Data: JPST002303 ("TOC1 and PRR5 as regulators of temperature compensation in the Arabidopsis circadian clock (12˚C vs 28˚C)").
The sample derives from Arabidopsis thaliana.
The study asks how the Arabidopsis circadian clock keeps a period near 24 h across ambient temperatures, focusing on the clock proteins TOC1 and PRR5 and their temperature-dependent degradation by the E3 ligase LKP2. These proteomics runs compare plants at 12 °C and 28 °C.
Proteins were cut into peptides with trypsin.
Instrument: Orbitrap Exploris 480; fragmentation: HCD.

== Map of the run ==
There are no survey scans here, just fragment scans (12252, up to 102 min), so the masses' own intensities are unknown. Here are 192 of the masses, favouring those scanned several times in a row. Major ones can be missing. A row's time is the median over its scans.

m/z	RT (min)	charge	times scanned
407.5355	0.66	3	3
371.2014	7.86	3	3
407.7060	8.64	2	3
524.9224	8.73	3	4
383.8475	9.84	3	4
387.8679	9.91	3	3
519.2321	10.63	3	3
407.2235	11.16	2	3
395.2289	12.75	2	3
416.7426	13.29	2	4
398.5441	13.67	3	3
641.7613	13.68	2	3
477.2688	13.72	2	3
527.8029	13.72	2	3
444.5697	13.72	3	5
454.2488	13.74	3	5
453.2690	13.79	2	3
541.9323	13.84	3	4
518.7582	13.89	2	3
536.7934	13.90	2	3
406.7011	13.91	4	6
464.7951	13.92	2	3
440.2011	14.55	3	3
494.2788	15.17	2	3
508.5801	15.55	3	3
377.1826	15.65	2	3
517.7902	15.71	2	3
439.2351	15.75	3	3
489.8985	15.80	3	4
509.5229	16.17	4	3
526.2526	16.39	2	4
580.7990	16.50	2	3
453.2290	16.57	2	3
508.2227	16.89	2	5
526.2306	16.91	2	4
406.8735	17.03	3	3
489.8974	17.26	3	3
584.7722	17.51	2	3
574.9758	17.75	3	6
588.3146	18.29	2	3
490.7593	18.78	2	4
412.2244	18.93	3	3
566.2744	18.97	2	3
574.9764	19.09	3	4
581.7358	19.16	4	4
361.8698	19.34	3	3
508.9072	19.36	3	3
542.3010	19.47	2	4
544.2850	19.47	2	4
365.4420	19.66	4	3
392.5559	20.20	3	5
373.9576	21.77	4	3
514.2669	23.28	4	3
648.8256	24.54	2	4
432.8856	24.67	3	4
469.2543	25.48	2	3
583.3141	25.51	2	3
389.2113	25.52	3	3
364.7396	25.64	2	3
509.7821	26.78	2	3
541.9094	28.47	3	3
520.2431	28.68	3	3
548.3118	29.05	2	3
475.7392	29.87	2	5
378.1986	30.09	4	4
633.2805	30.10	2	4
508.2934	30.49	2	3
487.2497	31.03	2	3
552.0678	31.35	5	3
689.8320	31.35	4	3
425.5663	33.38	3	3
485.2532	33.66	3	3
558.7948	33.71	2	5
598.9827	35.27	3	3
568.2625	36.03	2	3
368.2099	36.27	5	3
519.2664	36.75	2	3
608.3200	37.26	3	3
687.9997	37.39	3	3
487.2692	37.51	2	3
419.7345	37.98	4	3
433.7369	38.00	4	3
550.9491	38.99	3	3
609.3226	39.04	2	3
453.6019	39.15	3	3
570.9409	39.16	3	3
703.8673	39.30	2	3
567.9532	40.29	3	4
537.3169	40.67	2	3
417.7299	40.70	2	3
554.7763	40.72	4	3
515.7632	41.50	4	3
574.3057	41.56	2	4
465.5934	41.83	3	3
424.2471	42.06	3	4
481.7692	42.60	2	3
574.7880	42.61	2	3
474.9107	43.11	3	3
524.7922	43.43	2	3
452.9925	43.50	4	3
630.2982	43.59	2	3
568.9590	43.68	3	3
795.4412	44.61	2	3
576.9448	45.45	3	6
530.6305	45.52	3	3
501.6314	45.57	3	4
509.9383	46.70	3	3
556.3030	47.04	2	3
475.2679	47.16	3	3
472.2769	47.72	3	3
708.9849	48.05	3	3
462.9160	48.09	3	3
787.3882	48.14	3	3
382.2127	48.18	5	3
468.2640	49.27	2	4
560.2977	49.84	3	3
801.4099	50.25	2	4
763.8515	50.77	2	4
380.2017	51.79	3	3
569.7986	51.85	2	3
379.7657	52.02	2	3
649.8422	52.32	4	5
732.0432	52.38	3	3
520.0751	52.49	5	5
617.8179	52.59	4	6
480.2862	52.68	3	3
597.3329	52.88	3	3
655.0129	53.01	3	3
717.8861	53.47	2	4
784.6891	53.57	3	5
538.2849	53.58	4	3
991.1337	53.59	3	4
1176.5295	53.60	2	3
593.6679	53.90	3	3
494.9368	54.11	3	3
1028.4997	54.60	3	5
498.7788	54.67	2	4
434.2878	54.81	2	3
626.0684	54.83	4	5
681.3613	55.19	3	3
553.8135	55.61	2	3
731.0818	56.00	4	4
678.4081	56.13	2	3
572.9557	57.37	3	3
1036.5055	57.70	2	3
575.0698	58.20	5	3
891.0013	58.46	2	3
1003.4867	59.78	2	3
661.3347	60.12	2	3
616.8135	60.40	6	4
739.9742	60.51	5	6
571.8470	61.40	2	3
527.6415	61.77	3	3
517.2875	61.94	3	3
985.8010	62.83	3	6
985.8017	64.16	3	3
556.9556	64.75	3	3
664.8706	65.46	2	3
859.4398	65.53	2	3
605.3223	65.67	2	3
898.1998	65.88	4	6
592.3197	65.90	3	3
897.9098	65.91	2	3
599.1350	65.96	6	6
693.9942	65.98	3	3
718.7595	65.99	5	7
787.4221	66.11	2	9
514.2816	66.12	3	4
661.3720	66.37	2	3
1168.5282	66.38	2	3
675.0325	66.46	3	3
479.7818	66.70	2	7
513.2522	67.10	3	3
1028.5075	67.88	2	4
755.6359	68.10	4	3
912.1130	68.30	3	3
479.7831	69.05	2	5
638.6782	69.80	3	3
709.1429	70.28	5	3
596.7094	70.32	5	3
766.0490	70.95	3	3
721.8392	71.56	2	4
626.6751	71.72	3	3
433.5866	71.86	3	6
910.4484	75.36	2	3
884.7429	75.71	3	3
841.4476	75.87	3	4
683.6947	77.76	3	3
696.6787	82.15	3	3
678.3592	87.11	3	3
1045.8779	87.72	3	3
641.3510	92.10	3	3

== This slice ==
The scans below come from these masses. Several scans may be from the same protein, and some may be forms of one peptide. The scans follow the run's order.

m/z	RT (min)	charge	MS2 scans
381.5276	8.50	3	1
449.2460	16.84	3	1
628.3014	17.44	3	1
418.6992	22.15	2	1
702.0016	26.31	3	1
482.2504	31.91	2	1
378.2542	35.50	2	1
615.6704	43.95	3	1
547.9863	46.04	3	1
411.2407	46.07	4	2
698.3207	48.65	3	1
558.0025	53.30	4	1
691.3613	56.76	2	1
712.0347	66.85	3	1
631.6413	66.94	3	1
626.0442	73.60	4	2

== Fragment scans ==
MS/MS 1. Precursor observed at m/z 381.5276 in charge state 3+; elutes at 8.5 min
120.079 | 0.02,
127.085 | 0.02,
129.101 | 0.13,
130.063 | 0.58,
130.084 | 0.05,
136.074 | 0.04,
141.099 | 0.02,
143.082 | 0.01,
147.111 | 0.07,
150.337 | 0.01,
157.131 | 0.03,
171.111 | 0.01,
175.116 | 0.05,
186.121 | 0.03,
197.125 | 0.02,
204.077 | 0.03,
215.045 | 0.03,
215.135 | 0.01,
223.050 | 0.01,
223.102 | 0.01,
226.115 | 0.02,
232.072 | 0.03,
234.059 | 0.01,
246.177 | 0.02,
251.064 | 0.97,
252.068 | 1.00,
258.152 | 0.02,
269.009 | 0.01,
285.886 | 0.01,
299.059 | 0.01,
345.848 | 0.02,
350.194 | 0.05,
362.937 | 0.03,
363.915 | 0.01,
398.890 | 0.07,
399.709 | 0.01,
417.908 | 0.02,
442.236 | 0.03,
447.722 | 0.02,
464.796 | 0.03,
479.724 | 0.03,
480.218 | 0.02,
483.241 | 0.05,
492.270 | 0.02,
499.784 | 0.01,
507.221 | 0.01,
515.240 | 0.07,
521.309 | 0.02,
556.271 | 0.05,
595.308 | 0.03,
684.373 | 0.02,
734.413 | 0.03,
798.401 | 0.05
Identified fragments: y1 = 147.11, y2 = 246.18, y4 = 556.27, y5 = 684.37, y6 = 798.40, y6 2+ = 399.71, y7 2+ = 479.72, y8 2+ = 515.24, y1-H2O = 129.10, y1-NH3 = 130.08, y6-CH4SO = 734.41, y7-CH4SO 2+ = 447.72, y8-CH4SO 2+ = 483.24, a2 = 157.13, imm Y = 136.07
Candidates, best first:
  IAC[Carbamidomethyl]NKYM[Oxidation]VK: 90%
Protein: Large ribosomal subunit protein uL16z (RPL10A, Q93VT9) (or a close relative)

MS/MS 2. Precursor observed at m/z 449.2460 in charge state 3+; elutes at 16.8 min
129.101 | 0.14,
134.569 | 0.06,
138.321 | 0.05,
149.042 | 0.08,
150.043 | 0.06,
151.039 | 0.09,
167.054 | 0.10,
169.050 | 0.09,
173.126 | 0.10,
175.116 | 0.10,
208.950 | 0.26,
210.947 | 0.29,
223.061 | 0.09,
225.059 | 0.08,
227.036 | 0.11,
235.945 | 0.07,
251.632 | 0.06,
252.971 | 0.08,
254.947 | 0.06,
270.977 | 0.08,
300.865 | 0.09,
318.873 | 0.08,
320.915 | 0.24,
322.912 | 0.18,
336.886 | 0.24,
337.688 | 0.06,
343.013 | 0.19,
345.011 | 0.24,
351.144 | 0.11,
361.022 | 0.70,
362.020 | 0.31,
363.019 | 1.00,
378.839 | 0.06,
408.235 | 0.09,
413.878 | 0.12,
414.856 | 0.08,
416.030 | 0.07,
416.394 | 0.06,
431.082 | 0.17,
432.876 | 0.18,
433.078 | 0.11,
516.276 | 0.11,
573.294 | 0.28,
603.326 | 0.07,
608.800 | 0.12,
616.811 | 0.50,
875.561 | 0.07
Identified fragments: y1 = 175.12, y5 = 603.33, y7 2+ = 408.24, y9 2+ = 516.28, y10 2+ = 573.29, y11 2+ = 616.81, a2 = 173.13
Candidates, best first:
  ISNSEIVSQGRR: 90%
Protein: Mitochondrial import receptor subunit TOM9-2 (TOM9-2, Q9FNC9)

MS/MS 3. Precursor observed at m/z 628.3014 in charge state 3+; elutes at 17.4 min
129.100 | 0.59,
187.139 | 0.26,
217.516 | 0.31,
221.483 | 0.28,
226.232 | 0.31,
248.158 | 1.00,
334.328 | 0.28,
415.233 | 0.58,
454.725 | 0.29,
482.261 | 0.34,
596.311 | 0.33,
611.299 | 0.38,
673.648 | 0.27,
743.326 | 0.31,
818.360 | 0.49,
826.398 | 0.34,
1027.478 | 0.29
Identified fragments: y2 = 248.16, y6 = 743.33, b5 = 596.31, b7 = 826.40, b9 = 1027.48, b14 2+ = 818.36, y1-H2O = 129.10
Candidates, best first:
  RLPDNTESNLHDQDTK: 90%
Protein: hypothetical protein (AT9943_LOCUS19050, A0A7G2F7D7)

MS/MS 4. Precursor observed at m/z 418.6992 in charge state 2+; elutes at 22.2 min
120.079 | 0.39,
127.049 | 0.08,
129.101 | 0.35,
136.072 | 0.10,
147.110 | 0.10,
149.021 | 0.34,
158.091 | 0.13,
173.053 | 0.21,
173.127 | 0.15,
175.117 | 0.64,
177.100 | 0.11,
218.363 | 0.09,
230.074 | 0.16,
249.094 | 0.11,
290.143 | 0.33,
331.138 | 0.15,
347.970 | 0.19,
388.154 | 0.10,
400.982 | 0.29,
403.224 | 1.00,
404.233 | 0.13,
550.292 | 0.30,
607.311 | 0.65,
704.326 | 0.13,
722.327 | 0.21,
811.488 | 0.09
Identified fragments: y1 = 175.12, y2 = 290.14, y3 = 403.22, y4 = 550.29, y5 = 607.31, b3 = 230.07, y1-NH3 = 158.09, y6-H2O = 704.33, internal GD = 173.05, imm F = 120.08
Candidates, best first:
  GGDGFIDR: 99%
Protein: Two-component response regulator-like APRR1 (APRR1, Q9LKL2)

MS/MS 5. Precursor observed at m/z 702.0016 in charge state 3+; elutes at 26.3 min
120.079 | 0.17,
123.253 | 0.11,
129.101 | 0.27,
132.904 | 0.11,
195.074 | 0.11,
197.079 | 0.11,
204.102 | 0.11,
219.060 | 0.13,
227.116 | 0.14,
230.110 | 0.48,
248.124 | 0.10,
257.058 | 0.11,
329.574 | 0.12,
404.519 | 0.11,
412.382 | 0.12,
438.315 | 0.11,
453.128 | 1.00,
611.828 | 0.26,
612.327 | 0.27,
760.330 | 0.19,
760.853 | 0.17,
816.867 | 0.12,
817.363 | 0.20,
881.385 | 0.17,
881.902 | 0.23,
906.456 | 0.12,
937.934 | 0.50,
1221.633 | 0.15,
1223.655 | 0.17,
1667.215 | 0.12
Identified fragments: y12 2+ = 760.33, y13 2+ = 816.87, y15 2+ = 937.93, b2 = 230.11, y13 2+ isotope = 817.36
Candidates, best first:
  TQLEITQNNQEEEERSR: 60%
Protein: Trihelix transcription factor ASIL1 (ASIL1, Q9SYG2), if the peptide is right

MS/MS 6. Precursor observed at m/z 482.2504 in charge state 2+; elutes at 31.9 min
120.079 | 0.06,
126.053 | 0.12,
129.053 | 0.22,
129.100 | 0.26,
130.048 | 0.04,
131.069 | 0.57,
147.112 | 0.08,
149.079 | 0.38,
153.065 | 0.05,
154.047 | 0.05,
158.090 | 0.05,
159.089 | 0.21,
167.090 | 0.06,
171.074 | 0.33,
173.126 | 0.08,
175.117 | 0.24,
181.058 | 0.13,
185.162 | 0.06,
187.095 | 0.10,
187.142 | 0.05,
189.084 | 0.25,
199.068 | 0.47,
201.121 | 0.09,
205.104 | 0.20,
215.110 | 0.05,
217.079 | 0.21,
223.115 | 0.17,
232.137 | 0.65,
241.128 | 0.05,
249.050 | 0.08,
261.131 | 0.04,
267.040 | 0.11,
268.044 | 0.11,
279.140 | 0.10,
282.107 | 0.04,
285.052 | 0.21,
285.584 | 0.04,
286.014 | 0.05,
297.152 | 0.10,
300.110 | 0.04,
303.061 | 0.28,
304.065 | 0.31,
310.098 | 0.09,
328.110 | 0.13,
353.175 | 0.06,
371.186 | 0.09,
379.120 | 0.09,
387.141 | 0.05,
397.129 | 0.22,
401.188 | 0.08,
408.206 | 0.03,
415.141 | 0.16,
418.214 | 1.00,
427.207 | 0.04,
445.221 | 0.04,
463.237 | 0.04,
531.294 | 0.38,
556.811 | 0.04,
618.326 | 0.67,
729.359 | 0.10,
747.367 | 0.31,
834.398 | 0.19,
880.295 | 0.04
Identified fragments: nothing assigned
Candidates, best first: no reliable match

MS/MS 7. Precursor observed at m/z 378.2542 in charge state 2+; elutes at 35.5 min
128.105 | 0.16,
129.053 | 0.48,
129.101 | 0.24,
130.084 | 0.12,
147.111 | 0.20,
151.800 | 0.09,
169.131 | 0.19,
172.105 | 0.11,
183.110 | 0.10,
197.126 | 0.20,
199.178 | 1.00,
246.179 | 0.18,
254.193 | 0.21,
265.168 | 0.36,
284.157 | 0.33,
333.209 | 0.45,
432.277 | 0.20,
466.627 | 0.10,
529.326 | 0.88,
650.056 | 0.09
Identified fragments: y1 = 147.11, y2 = 246.18, y3 = 333.21, y4 = 432.28, y5 = 529.33, y5 2+ = 265.17, y1-H2O = 129.10, y1-NH3 = 130.08, a2 = 199.18, internal PV-CO = 169.13, internal PV = 197.13, internal PVS = 284.16
Candidates, best first:
  LIPVSVK: 98%
Protein: 10 kDa chaperonin, mitochondrial (CPN10, P34893) (or a close relative)

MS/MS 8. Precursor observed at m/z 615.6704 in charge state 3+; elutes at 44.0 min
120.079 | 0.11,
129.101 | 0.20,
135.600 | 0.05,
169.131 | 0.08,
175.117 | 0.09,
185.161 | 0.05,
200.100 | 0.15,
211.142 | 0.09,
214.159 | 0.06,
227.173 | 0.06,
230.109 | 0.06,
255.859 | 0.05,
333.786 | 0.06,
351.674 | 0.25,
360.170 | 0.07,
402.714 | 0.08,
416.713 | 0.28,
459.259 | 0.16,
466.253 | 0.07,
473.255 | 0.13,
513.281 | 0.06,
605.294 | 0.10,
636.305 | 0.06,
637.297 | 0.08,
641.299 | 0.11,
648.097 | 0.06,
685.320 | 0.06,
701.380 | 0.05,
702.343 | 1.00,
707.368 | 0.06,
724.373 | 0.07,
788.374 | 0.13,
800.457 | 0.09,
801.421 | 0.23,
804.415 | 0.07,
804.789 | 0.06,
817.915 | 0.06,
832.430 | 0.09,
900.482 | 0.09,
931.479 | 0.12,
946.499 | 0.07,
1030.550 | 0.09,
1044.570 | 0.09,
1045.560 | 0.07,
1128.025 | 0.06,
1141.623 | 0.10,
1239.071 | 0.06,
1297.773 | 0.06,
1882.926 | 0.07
Identified fragments: y1 = 175.12, y5 = 605.29, y6 = 702.34, y6 2+ = 351.67, y7 = 801.42, y8 = 900.48, y11 = 1141.62, y16 2+ = 817.92, b2 = 211.14, b9 = 832.43, b9 2+ = 416.71, b10 2+ = 473.26, b11 = 1044.57, y6-NH3 = 685.32, internal QT = 230.11
Candidates, best first:
  LPVGAEHAGLVVPSNQTR: 90%
Protein: hypothetical protein (AT9943_LOCUS19050, A0A7G2F7D7)

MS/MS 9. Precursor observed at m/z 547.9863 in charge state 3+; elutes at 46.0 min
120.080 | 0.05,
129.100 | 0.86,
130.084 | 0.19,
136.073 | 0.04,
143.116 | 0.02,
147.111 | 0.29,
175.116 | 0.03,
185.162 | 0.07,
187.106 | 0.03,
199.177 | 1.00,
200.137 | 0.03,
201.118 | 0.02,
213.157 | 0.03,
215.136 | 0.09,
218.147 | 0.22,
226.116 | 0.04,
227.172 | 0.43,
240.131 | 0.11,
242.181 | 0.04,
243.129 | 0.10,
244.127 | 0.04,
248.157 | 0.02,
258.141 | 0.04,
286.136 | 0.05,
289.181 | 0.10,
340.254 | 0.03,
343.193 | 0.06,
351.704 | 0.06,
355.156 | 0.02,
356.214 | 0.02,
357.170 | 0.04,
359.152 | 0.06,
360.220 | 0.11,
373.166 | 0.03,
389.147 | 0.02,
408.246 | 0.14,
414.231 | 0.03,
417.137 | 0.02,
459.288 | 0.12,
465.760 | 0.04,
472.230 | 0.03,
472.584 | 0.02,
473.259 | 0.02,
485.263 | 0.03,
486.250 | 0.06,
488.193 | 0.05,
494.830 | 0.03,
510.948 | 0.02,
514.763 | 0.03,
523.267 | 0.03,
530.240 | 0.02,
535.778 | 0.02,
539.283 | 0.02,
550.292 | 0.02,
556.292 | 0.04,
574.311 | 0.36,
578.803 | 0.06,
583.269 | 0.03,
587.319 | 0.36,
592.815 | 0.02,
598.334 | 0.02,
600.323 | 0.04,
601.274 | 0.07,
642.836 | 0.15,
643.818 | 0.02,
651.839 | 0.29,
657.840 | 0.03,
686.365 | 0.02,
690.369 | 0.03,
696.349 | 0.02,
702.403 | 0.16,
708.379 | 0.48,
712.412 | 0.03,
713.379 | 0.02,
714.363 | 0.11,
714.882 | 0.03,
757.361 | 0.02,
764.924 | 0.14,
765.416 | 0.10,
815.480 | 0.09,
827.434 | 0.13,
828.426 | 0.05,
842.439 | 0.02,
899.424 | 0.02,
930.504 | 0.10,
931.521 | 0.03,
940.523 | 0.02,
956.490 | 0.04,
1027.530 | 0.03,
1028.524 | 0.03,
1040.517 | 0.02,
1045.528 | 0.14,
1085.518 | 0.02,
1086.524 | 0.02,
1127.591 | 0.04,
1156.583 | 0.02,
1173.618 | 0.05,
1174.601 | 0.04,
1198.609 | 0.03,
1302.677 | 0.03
Identified fragments: y1 = 147.11, y2 = 218.15, y3 = 289.18, y4 = 360.22, y5 = 459.29, y6 = 574.31, y7 = 702.40, y7 2+ = 351.70, y8 = 815.48, y8 2+ = 408.25, y9 = 930.50, y9 2+ = 465.76, y10 = 1045.53, y10 2+ = 523.27, y11 = 1173.62, y11 2+ = 587.32, y12 = 1302.68, y12 2+ = 651.84, y13 2+ = 708.38, y14 2+ = 764.92, b2 = 227.17, b3 = 340.25, b6 = 712.41, b7 = 827.43, b8 = 940.52, y1-H2O = 129.10, y1-NH3 = 130.08, y2-H2O = 200.14, y2-NH3 = 201.12, y4-NH3 = 343.19, y10-H2O = 1027.53, y10-NH3 = 1028.52, y10-NH3 2+ = 514.76, y11-NH3 2+ = 578.80, y12-H2O 2+ = 642.84, a2 = 199.18, internal IE-CO = 215.14, internal EK-H2O = 240.13, internal LK = 242.18, internal IE = 243.13, internal KD = 244.13, internal EK = 258.14, internal DVA = 286.14, internal EKD-H2O = 355.16, internal LIE = 356.21, internal DVAA = 357.17, internal KDD = 359.15, internal EKD = 373.17, internal KDVA = 414.23, internal KDDL = 472.23, internal IEKD = 486.25, internal EKDD = 488.19
Candidates, best first:
  LLIEKDDLKDVAAAK: 99%
Protein: Beta carbonic anhydrase 2, chloroplastic (BCA2, P42737)

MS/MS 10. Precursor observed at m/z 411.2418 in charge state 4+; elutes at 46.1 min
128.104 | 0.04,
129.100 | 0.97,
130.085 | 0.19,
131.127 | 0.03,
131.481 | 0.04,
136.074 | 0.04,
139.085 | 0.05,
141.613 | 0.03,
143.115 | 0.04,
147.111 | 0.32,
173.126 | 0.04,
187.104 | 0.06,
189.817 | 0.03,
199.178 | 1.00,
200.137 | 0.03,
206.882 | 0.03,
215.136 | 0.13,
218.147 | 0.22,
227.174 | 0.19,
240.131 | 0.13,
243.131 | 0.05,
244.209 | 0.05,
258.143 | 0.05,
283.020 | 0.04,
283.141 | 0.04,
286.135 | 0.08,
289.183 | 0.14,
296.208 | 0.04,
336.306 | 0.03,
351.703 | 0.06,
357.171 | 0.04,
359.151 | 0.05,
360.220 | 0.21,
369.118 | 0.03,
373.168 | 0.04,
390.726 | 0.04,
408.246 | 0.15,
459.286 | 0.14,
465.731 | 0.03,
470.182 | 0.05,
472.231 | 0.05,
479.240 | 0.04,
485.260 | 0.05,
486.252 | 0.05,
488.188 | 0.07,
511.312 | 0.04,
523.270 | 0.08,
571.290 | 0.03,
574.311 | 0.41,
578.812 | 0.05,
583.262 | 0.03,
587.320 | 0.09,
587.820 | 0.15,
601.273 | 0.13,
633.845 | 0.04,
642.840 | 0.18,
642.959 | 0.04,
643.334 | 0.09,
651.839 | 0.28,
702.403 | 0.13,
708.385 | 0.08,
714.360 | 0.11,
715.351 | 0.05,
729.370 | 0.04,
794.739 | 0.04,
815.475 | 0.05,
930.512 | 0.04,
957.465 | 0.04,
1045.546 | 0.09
The same neutral mass as scan 9, in a different charge state and at about the same time. Recurring here: that scan's y7 2+, y8 2+, y9, y10, y10 2+, y11 2+, y12 2+ and y13 2+.
Identified fragments: y1 = 147.11, y2 = 218.15, y3 = 289.18, y4 = 360.22, y5 = 459.29, y6 = 574.31, y7 = 702.40, y7 2+ = 351.70, y8 2+ = 408.25, y9 = 930.51, y10 = 1045.55, y10 2+ = 523.27, y11 2+ = 587.32, y12 2+ = 651.84, y13 2+ = 708.39, b2 = 227.17, y1-H2O = 129.10, y1-NH3 = 130.09, y2-H2O = 200.14, y11-NH3 2+ = 578.81, y12-H2O 2+ = 642.84, y12-NH3 2+ = 643.33, a2 = 199.18, internal IE-CO = 215.14, internal EK-H2O = 240.13, internal IE = 243.13, internal EK = 258.14, internal DVA = 286.14, internal DVAA = 357.17, internal KDD = 359.15, internal EKD = 373.17, internal KDDL = 472.23, internal IEKD = 486.25
Candidates, best first:
  LLIEKDDLKDVAAAK: 99%
Protein: Beta carbonic anhydrase 2, chloroplastic (BCA2, P42737)

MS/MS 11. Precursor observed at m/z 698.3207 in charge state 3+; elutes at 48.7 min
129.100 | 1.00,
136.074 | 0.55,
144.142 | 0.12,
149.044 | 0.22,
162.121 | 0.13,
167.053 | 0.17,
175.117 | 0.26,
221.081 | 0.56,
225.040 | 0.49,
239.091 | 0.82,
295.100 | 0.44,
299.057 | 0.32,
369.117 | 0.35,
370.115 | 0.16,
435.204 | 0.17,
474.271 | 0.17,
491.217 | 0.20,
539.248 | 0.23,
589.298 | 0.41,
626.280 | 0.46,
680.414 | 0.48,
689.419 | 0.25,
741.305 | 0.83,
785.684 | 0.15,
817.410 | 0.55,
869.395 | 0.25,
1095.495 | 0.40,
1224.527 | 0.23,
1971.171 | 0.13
Identified fragments: y1 = 175.12, y4 = 539.25, y5 = 626.28, y6 = 741.31, y7 = 869.40, y7 2+ = 435.20, b4 = 474.27, b5 = 589.30, b7 = 817.41, b9 = 1095.50, b10 = 1224.53, imm Y = 136.07
Candidates, best first:
  RIGFDLDYDEKDSSYNR: 99%
Protein: Chaperone protein ClpC1, chloroplastic (CLPC1, Q9FI56)

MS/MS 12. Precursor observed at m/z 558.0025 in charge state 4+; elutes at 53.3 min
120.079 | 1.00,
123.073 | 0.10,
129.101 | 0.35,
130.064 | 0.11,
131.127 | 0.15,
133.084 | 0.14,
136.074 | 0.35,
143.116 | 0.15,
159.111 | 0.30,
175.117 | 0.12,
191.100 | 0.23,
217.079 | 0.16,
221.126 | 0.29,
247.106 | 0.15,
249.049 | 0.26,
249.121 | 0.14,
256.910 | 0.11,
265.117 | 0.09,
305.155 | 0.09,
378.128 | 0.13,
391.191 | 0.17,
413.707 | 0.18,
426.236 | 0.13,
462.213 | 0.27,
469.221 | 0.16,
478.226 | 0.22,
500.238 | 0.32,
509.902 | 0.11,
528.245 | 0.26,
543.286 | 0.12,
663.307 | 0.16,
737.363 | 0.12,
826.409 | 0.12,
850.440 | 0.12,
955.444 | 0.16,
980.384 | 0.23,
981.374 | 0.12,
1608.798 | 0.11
Identified fragments: y1 = 175.12, y3 = 391.19, y4 = 528.25, y7 = 826.41, y7 2+ = 413.71, y8 = 955.44, y8 2+ = 478.23, b4 = 500.24, b5 = 663.31, b8 = 980.38, y8-H2O 2+ = 469.22, internal SE = 217.08, internal DDF = 378.13, imm F = 120.08, imm Y = 136.07
Candidates, best first:
  ERVDYSDDFFEGQIHSER: 90%
Protein: hypothetical protein (AT9943_LOCUS19050, A0A7G2F7D7)

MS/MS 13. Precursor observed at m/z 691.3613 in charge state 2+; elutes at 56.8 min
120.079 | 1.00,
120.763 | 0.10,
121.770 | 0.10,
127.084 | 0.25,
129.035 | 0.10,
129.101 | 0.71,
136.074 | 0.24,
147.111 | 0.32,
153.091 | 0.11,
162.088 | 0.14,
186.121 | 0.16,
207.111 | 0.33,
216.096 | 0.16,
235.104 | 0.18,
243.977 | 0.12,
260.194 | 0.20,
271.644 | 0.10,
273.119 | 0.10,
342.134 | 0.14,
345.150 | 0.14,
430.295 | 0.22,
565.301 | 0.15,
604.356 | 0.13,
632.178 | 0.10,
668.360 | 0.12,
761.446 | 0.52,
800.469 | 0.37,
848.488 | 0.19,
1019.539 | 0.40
Identified fragments: y1 = 147.11, y2 = 260.19, y4 = 430.30, y7 = 761.45, y10 = 1019.54, b2 = 235.10, y1-H2O = 129.10, y11-H2O 2+ = 565.30, b3-H2O = 345.15, a2 = 207.11, internal SQ = 216.10, imm F = 120.08
Candidates, best first:
  FSQGNSPSFGILK: 99%
Protein: hypothetical protein (AT9943_LOCUS19050, A0A7G2F7D7)

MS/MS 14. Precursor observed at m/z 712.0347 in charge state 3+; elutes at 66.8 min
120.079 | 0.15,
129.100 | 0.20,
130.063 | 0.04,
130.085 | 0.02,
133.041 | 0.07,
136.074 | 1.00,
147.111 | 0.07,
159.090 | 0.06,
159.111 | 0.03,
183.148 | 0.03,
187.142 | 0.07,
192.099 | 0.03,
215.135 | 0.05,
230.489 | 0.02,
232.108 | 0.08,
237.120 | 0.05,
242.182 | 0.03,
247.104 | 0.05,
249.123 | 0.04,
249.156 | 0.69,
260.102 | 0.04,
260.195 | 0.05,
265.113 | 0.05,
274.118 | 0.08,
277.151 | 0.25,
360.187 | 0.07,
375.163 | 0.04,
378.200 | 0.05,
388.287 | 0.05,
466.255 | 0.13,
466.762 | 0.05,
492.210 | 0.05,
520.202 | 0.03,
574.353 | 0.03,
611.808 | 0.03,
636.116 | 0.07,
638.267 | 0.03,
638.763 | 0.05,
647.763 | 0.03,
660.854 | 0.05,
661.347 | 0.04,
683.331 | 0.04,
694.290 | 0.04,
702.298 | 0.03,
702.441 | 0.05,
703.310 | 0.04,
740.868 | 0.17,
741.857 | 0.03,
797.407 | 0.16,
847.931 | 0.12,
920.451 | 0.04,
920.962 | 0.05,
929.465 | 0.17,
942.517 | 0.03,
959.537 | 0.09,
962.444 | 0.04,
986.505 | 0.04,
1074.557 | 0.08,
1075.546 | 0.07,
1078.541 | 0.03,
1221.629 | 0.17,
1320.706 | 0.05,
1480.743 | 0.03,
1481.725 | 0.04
Identified fragments: y1 = 147.11, y2 = 260.20, y3 = 388.29, y5 = 574.35, y6 = 702.44, y8 = 959.54, y9 = 1074.56, y10 = 1221.63, y11 = 1320.71, y11 2+ = 660.85, y12 = 1480.74, y12 2+ = 740.87, y13 2+ = 797.41, y14 2+ = 847.93, y15 2+ = 929.47, b2 = 277.15, y1-H2O = 129.10, y1-NH3 = 130.09, y2-H2O = 242.18, y8-NH3 = 942.52, y15-H2O 2+ = 920.45, y15-NH3 2+ = 920.96, a2 = 249.16, internal TL-CO = 187.14, internal TL = 215.14, internal C[Carbamidomethyl]V-CO = 232.11, internal YT-CO = 237.12, internal YT-H2O = 247.10, internal C[Carbamidomethyl]V = 260.10, internal YT = 265.11, internal LC[Carbamidomethyl] = 274.12, internal LYT-H2O = 360.19, internal TLC[Carbamidomethyl] = 375.16, internal LYT = 378.20, imm F = 120.08, imm C(cam) = 133.04, imm Y = 136.07
Candidates, best first:
  YLYTLC[Carbamidomethyl]VFDQEKADKLK: 99%
Protein: Large ribosomal subunit protein eL38z/eL38y (RPL38A, O22860)

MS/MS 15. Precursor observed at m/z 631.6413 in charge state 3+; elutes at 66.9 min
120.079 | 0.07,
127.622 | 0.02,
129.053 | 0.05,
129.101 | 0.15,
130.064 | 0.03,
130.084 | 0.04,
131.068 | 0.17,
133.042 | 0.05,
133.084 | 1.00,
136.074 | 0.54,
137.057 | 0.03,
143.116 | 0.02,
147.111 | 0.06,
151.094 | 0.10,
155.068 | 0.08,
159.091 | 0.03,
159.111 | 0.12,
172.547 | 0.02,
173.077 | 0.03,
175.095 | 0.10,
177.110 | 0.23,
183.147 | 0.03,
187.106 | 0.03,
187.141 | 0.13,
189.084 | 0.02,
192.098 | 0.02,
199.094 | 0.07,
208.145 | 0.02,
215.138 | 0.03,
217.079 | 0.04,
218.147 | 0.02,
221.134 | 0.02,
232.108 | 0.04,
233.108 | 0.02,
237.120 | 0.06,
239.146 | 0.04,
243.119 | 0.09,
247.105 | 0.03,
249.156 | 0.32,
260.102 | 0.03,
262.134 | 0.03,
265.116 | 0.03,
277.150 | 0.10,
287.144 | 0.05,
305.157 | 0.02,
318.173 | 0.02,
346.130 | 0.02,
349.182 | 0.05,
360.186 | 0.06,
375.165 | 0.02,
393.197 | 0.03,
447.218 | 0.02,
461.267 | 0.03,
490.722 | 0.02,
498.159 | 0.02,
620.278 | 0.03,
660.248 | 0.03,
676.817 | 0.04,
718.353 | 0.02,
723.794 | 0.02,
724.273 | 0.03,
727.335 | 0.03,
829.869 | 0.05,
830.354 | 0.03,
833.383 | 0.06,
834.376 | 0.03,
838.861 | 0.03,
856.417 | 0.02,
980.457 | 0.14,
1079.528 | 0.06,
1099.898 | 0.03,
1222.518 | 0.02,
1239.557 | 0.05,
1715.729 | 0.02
Against scan 14, this peptide measures about 241.18 Da lighter. Shared peaks include that scan's b2 and y1. Shifted by that mass: scan 14's y6 to 461.27 (y4 here), y9 to 833.38 (y7 here), y10 to 980.46 (y8 here), y11 to 1079.53 (y9 here), y12 to 1239.56 (y10 here).
Identified fragments: y1 = 147.11, y2 = 262.13, y4 = 461.27, y7 = 833.38, y8 = 980.46, y8 2+ = 490.72, y9 = 1079.53, y10 = 1239.56, y10 2+ = 620.28, y11 2+ = 676.82, y12 2+ = 727.34, b2 = 277.15, y1-H2O = 129.10, y1-NH3 = 130.08, y5-NH3 2+ = 287.14, y10-NH3 = 1222.52, y12-H2O 2+ = 718.35, y14-H2O 2+ = 856.42, a2 = 249.16, internal TLC[Carbamidomethyl] = 375.17, imm F = 120.08, imm C(cam) = 133.04, imm Y = 136.07
Candidates, best first:
  YLYTLC[Carbamidomethyl]VFDQEKADK: 99%
Protein: Large ribosomal subunit protein eL38z/eL38y (RPL38A, O22860)

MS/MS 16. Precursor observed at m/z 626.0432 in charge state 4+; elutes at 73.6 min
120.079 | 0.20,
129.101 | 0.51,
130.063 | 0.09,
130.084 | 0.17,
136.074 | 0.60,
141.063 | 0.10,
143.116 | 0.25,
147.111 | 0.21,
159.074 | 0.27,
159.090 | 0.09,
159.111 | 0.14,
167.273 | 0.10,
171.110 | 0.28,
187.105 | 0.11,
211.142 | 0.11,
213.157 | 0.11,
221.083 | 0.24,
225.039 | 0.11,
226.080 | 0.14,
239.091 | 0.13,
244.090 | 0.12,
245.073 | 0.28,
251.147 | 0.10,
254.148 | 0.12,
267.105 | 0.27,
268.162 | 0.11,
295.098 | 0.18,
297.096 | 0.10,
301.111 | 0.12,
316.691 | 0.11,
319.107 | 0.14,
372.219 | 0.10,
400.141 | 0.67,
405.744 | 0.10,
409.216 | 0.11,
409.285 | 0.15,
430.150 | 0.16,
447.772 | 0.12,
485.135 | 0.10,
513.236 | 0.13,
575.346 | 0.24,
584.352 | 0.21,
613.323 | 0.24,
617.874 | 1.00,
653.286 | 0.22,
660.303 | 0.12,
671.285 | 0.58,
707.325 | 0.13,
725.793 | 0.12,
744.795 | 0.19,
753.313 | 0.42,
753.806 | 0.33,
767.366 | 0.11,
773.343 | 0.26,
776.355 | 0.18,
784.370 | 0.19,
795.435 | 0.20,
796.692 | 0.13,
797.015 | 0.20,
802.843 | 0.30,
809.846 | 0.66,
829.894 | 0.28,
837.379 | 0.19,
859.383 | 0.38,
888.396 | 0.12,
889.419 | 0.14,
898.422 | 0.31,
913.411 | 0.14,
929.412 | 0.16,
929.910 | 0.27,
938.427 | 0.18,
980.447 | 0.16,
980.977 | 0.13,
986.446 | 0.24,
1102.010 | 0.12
Identified fragments: y3 = 400.14, y6 = 671.29, y7 = 784.37, y14 2+ = 829.89, y15 2+ = 898.42, y20 3+ = 796.69, b2 = 171.11, b13 2+ = 809.85, b14 2+ = 859.38, y2-H2O = 245.07, y6-H2O = 653.29, y9-H2O = 980.45, y15-H2O 2+ = 889.42, b8-H2O = 938.43, b17-NH3 2+ = 986.45, a2 = 143.12, internal GEN = 301.11, internal GTLH = 409.22, internal GENE = 430.15, imm F = 120.08, imm Y = 136.07
Candidates, best first:
  LGENEYHLFRDEDVLGTLHED: 90%
Protein: 10 kDa chaperonin, mitochondrial (CPN10, P34893)

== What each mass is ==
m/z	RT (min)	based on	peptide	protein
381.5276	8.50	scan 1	IAC[Carbamidomethyl]NKYM[Oxidation]VK	RPL10A (or a close relative)
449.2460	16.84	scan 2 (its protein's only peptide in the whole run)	ISNSEIVSQGRR	TOM9-2 (rests on one peptide)
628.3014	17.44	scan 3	RLPDNTESNLHDQDTK	hypothetical protein (A0A7G2F7D7)
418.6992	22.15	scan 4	GGDGFIDR	APRR1
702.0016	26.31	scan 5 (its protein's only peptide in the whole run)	TQLEITQNNQEEEERSR (uncertain)	ASIL1, if the peptide is right (rests on one peptide)
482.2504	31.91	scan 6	not assigned	-
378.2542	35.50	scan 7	LIPVSVK	CPN10 (or a close relative)
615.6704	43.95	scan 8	LPVGAEHAGLVVPSNQTR	hypothetical protein (A0A7G2F7D7)
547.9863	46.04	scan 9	LLIEKDDLKDVAAAK	BCA2
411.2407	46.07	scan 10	LLIEKDDLKDVAAAK	BCA2
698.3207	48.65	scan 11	RIGFDLDYDEKDSSYNR	CLPC1
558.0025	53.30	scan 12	ERVDYSDDFFEGQIHSER	hypothetical protein (A0A7G2F7D7)
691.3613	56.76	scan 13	FSQGNSPSFGILK	hypothetical protein (A0A7G2F7D7)
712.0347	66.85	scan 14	YLYTLC[Carbamidomethyl]VFDQEKADKLK	RPL38A
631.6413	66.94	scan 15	YLYTLC[Carbamidomethyl]VFDQEKADK	RPL38A
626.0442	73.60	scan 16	LGENEYHLFRDEDVLGTLHED	CPN10

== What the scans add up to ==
- Scans 3, 8, 12 and 13: 4 peptides of hypothetical protein (AT9943_LOCUS19050, A0A7G2F7D7). These scans cover residues 130-147, 386-398, 797-812 and 1048-1065 of its 1323 residues.
- Scans 7 and 16: 2 peptides of 10 kDa chaperonin, mitochondrial (CPN10, P34893). These scans cover residues 55-61 and 78-98 of its 98 residues. 1 of the peptides could also come from a close relative.
- Scans 14 and 15: 2 peptides of Large ribosomal subunit protein eL38z/eL38y (RPL38A, O22860). These scans cover residues 41-57 of its 69 residues.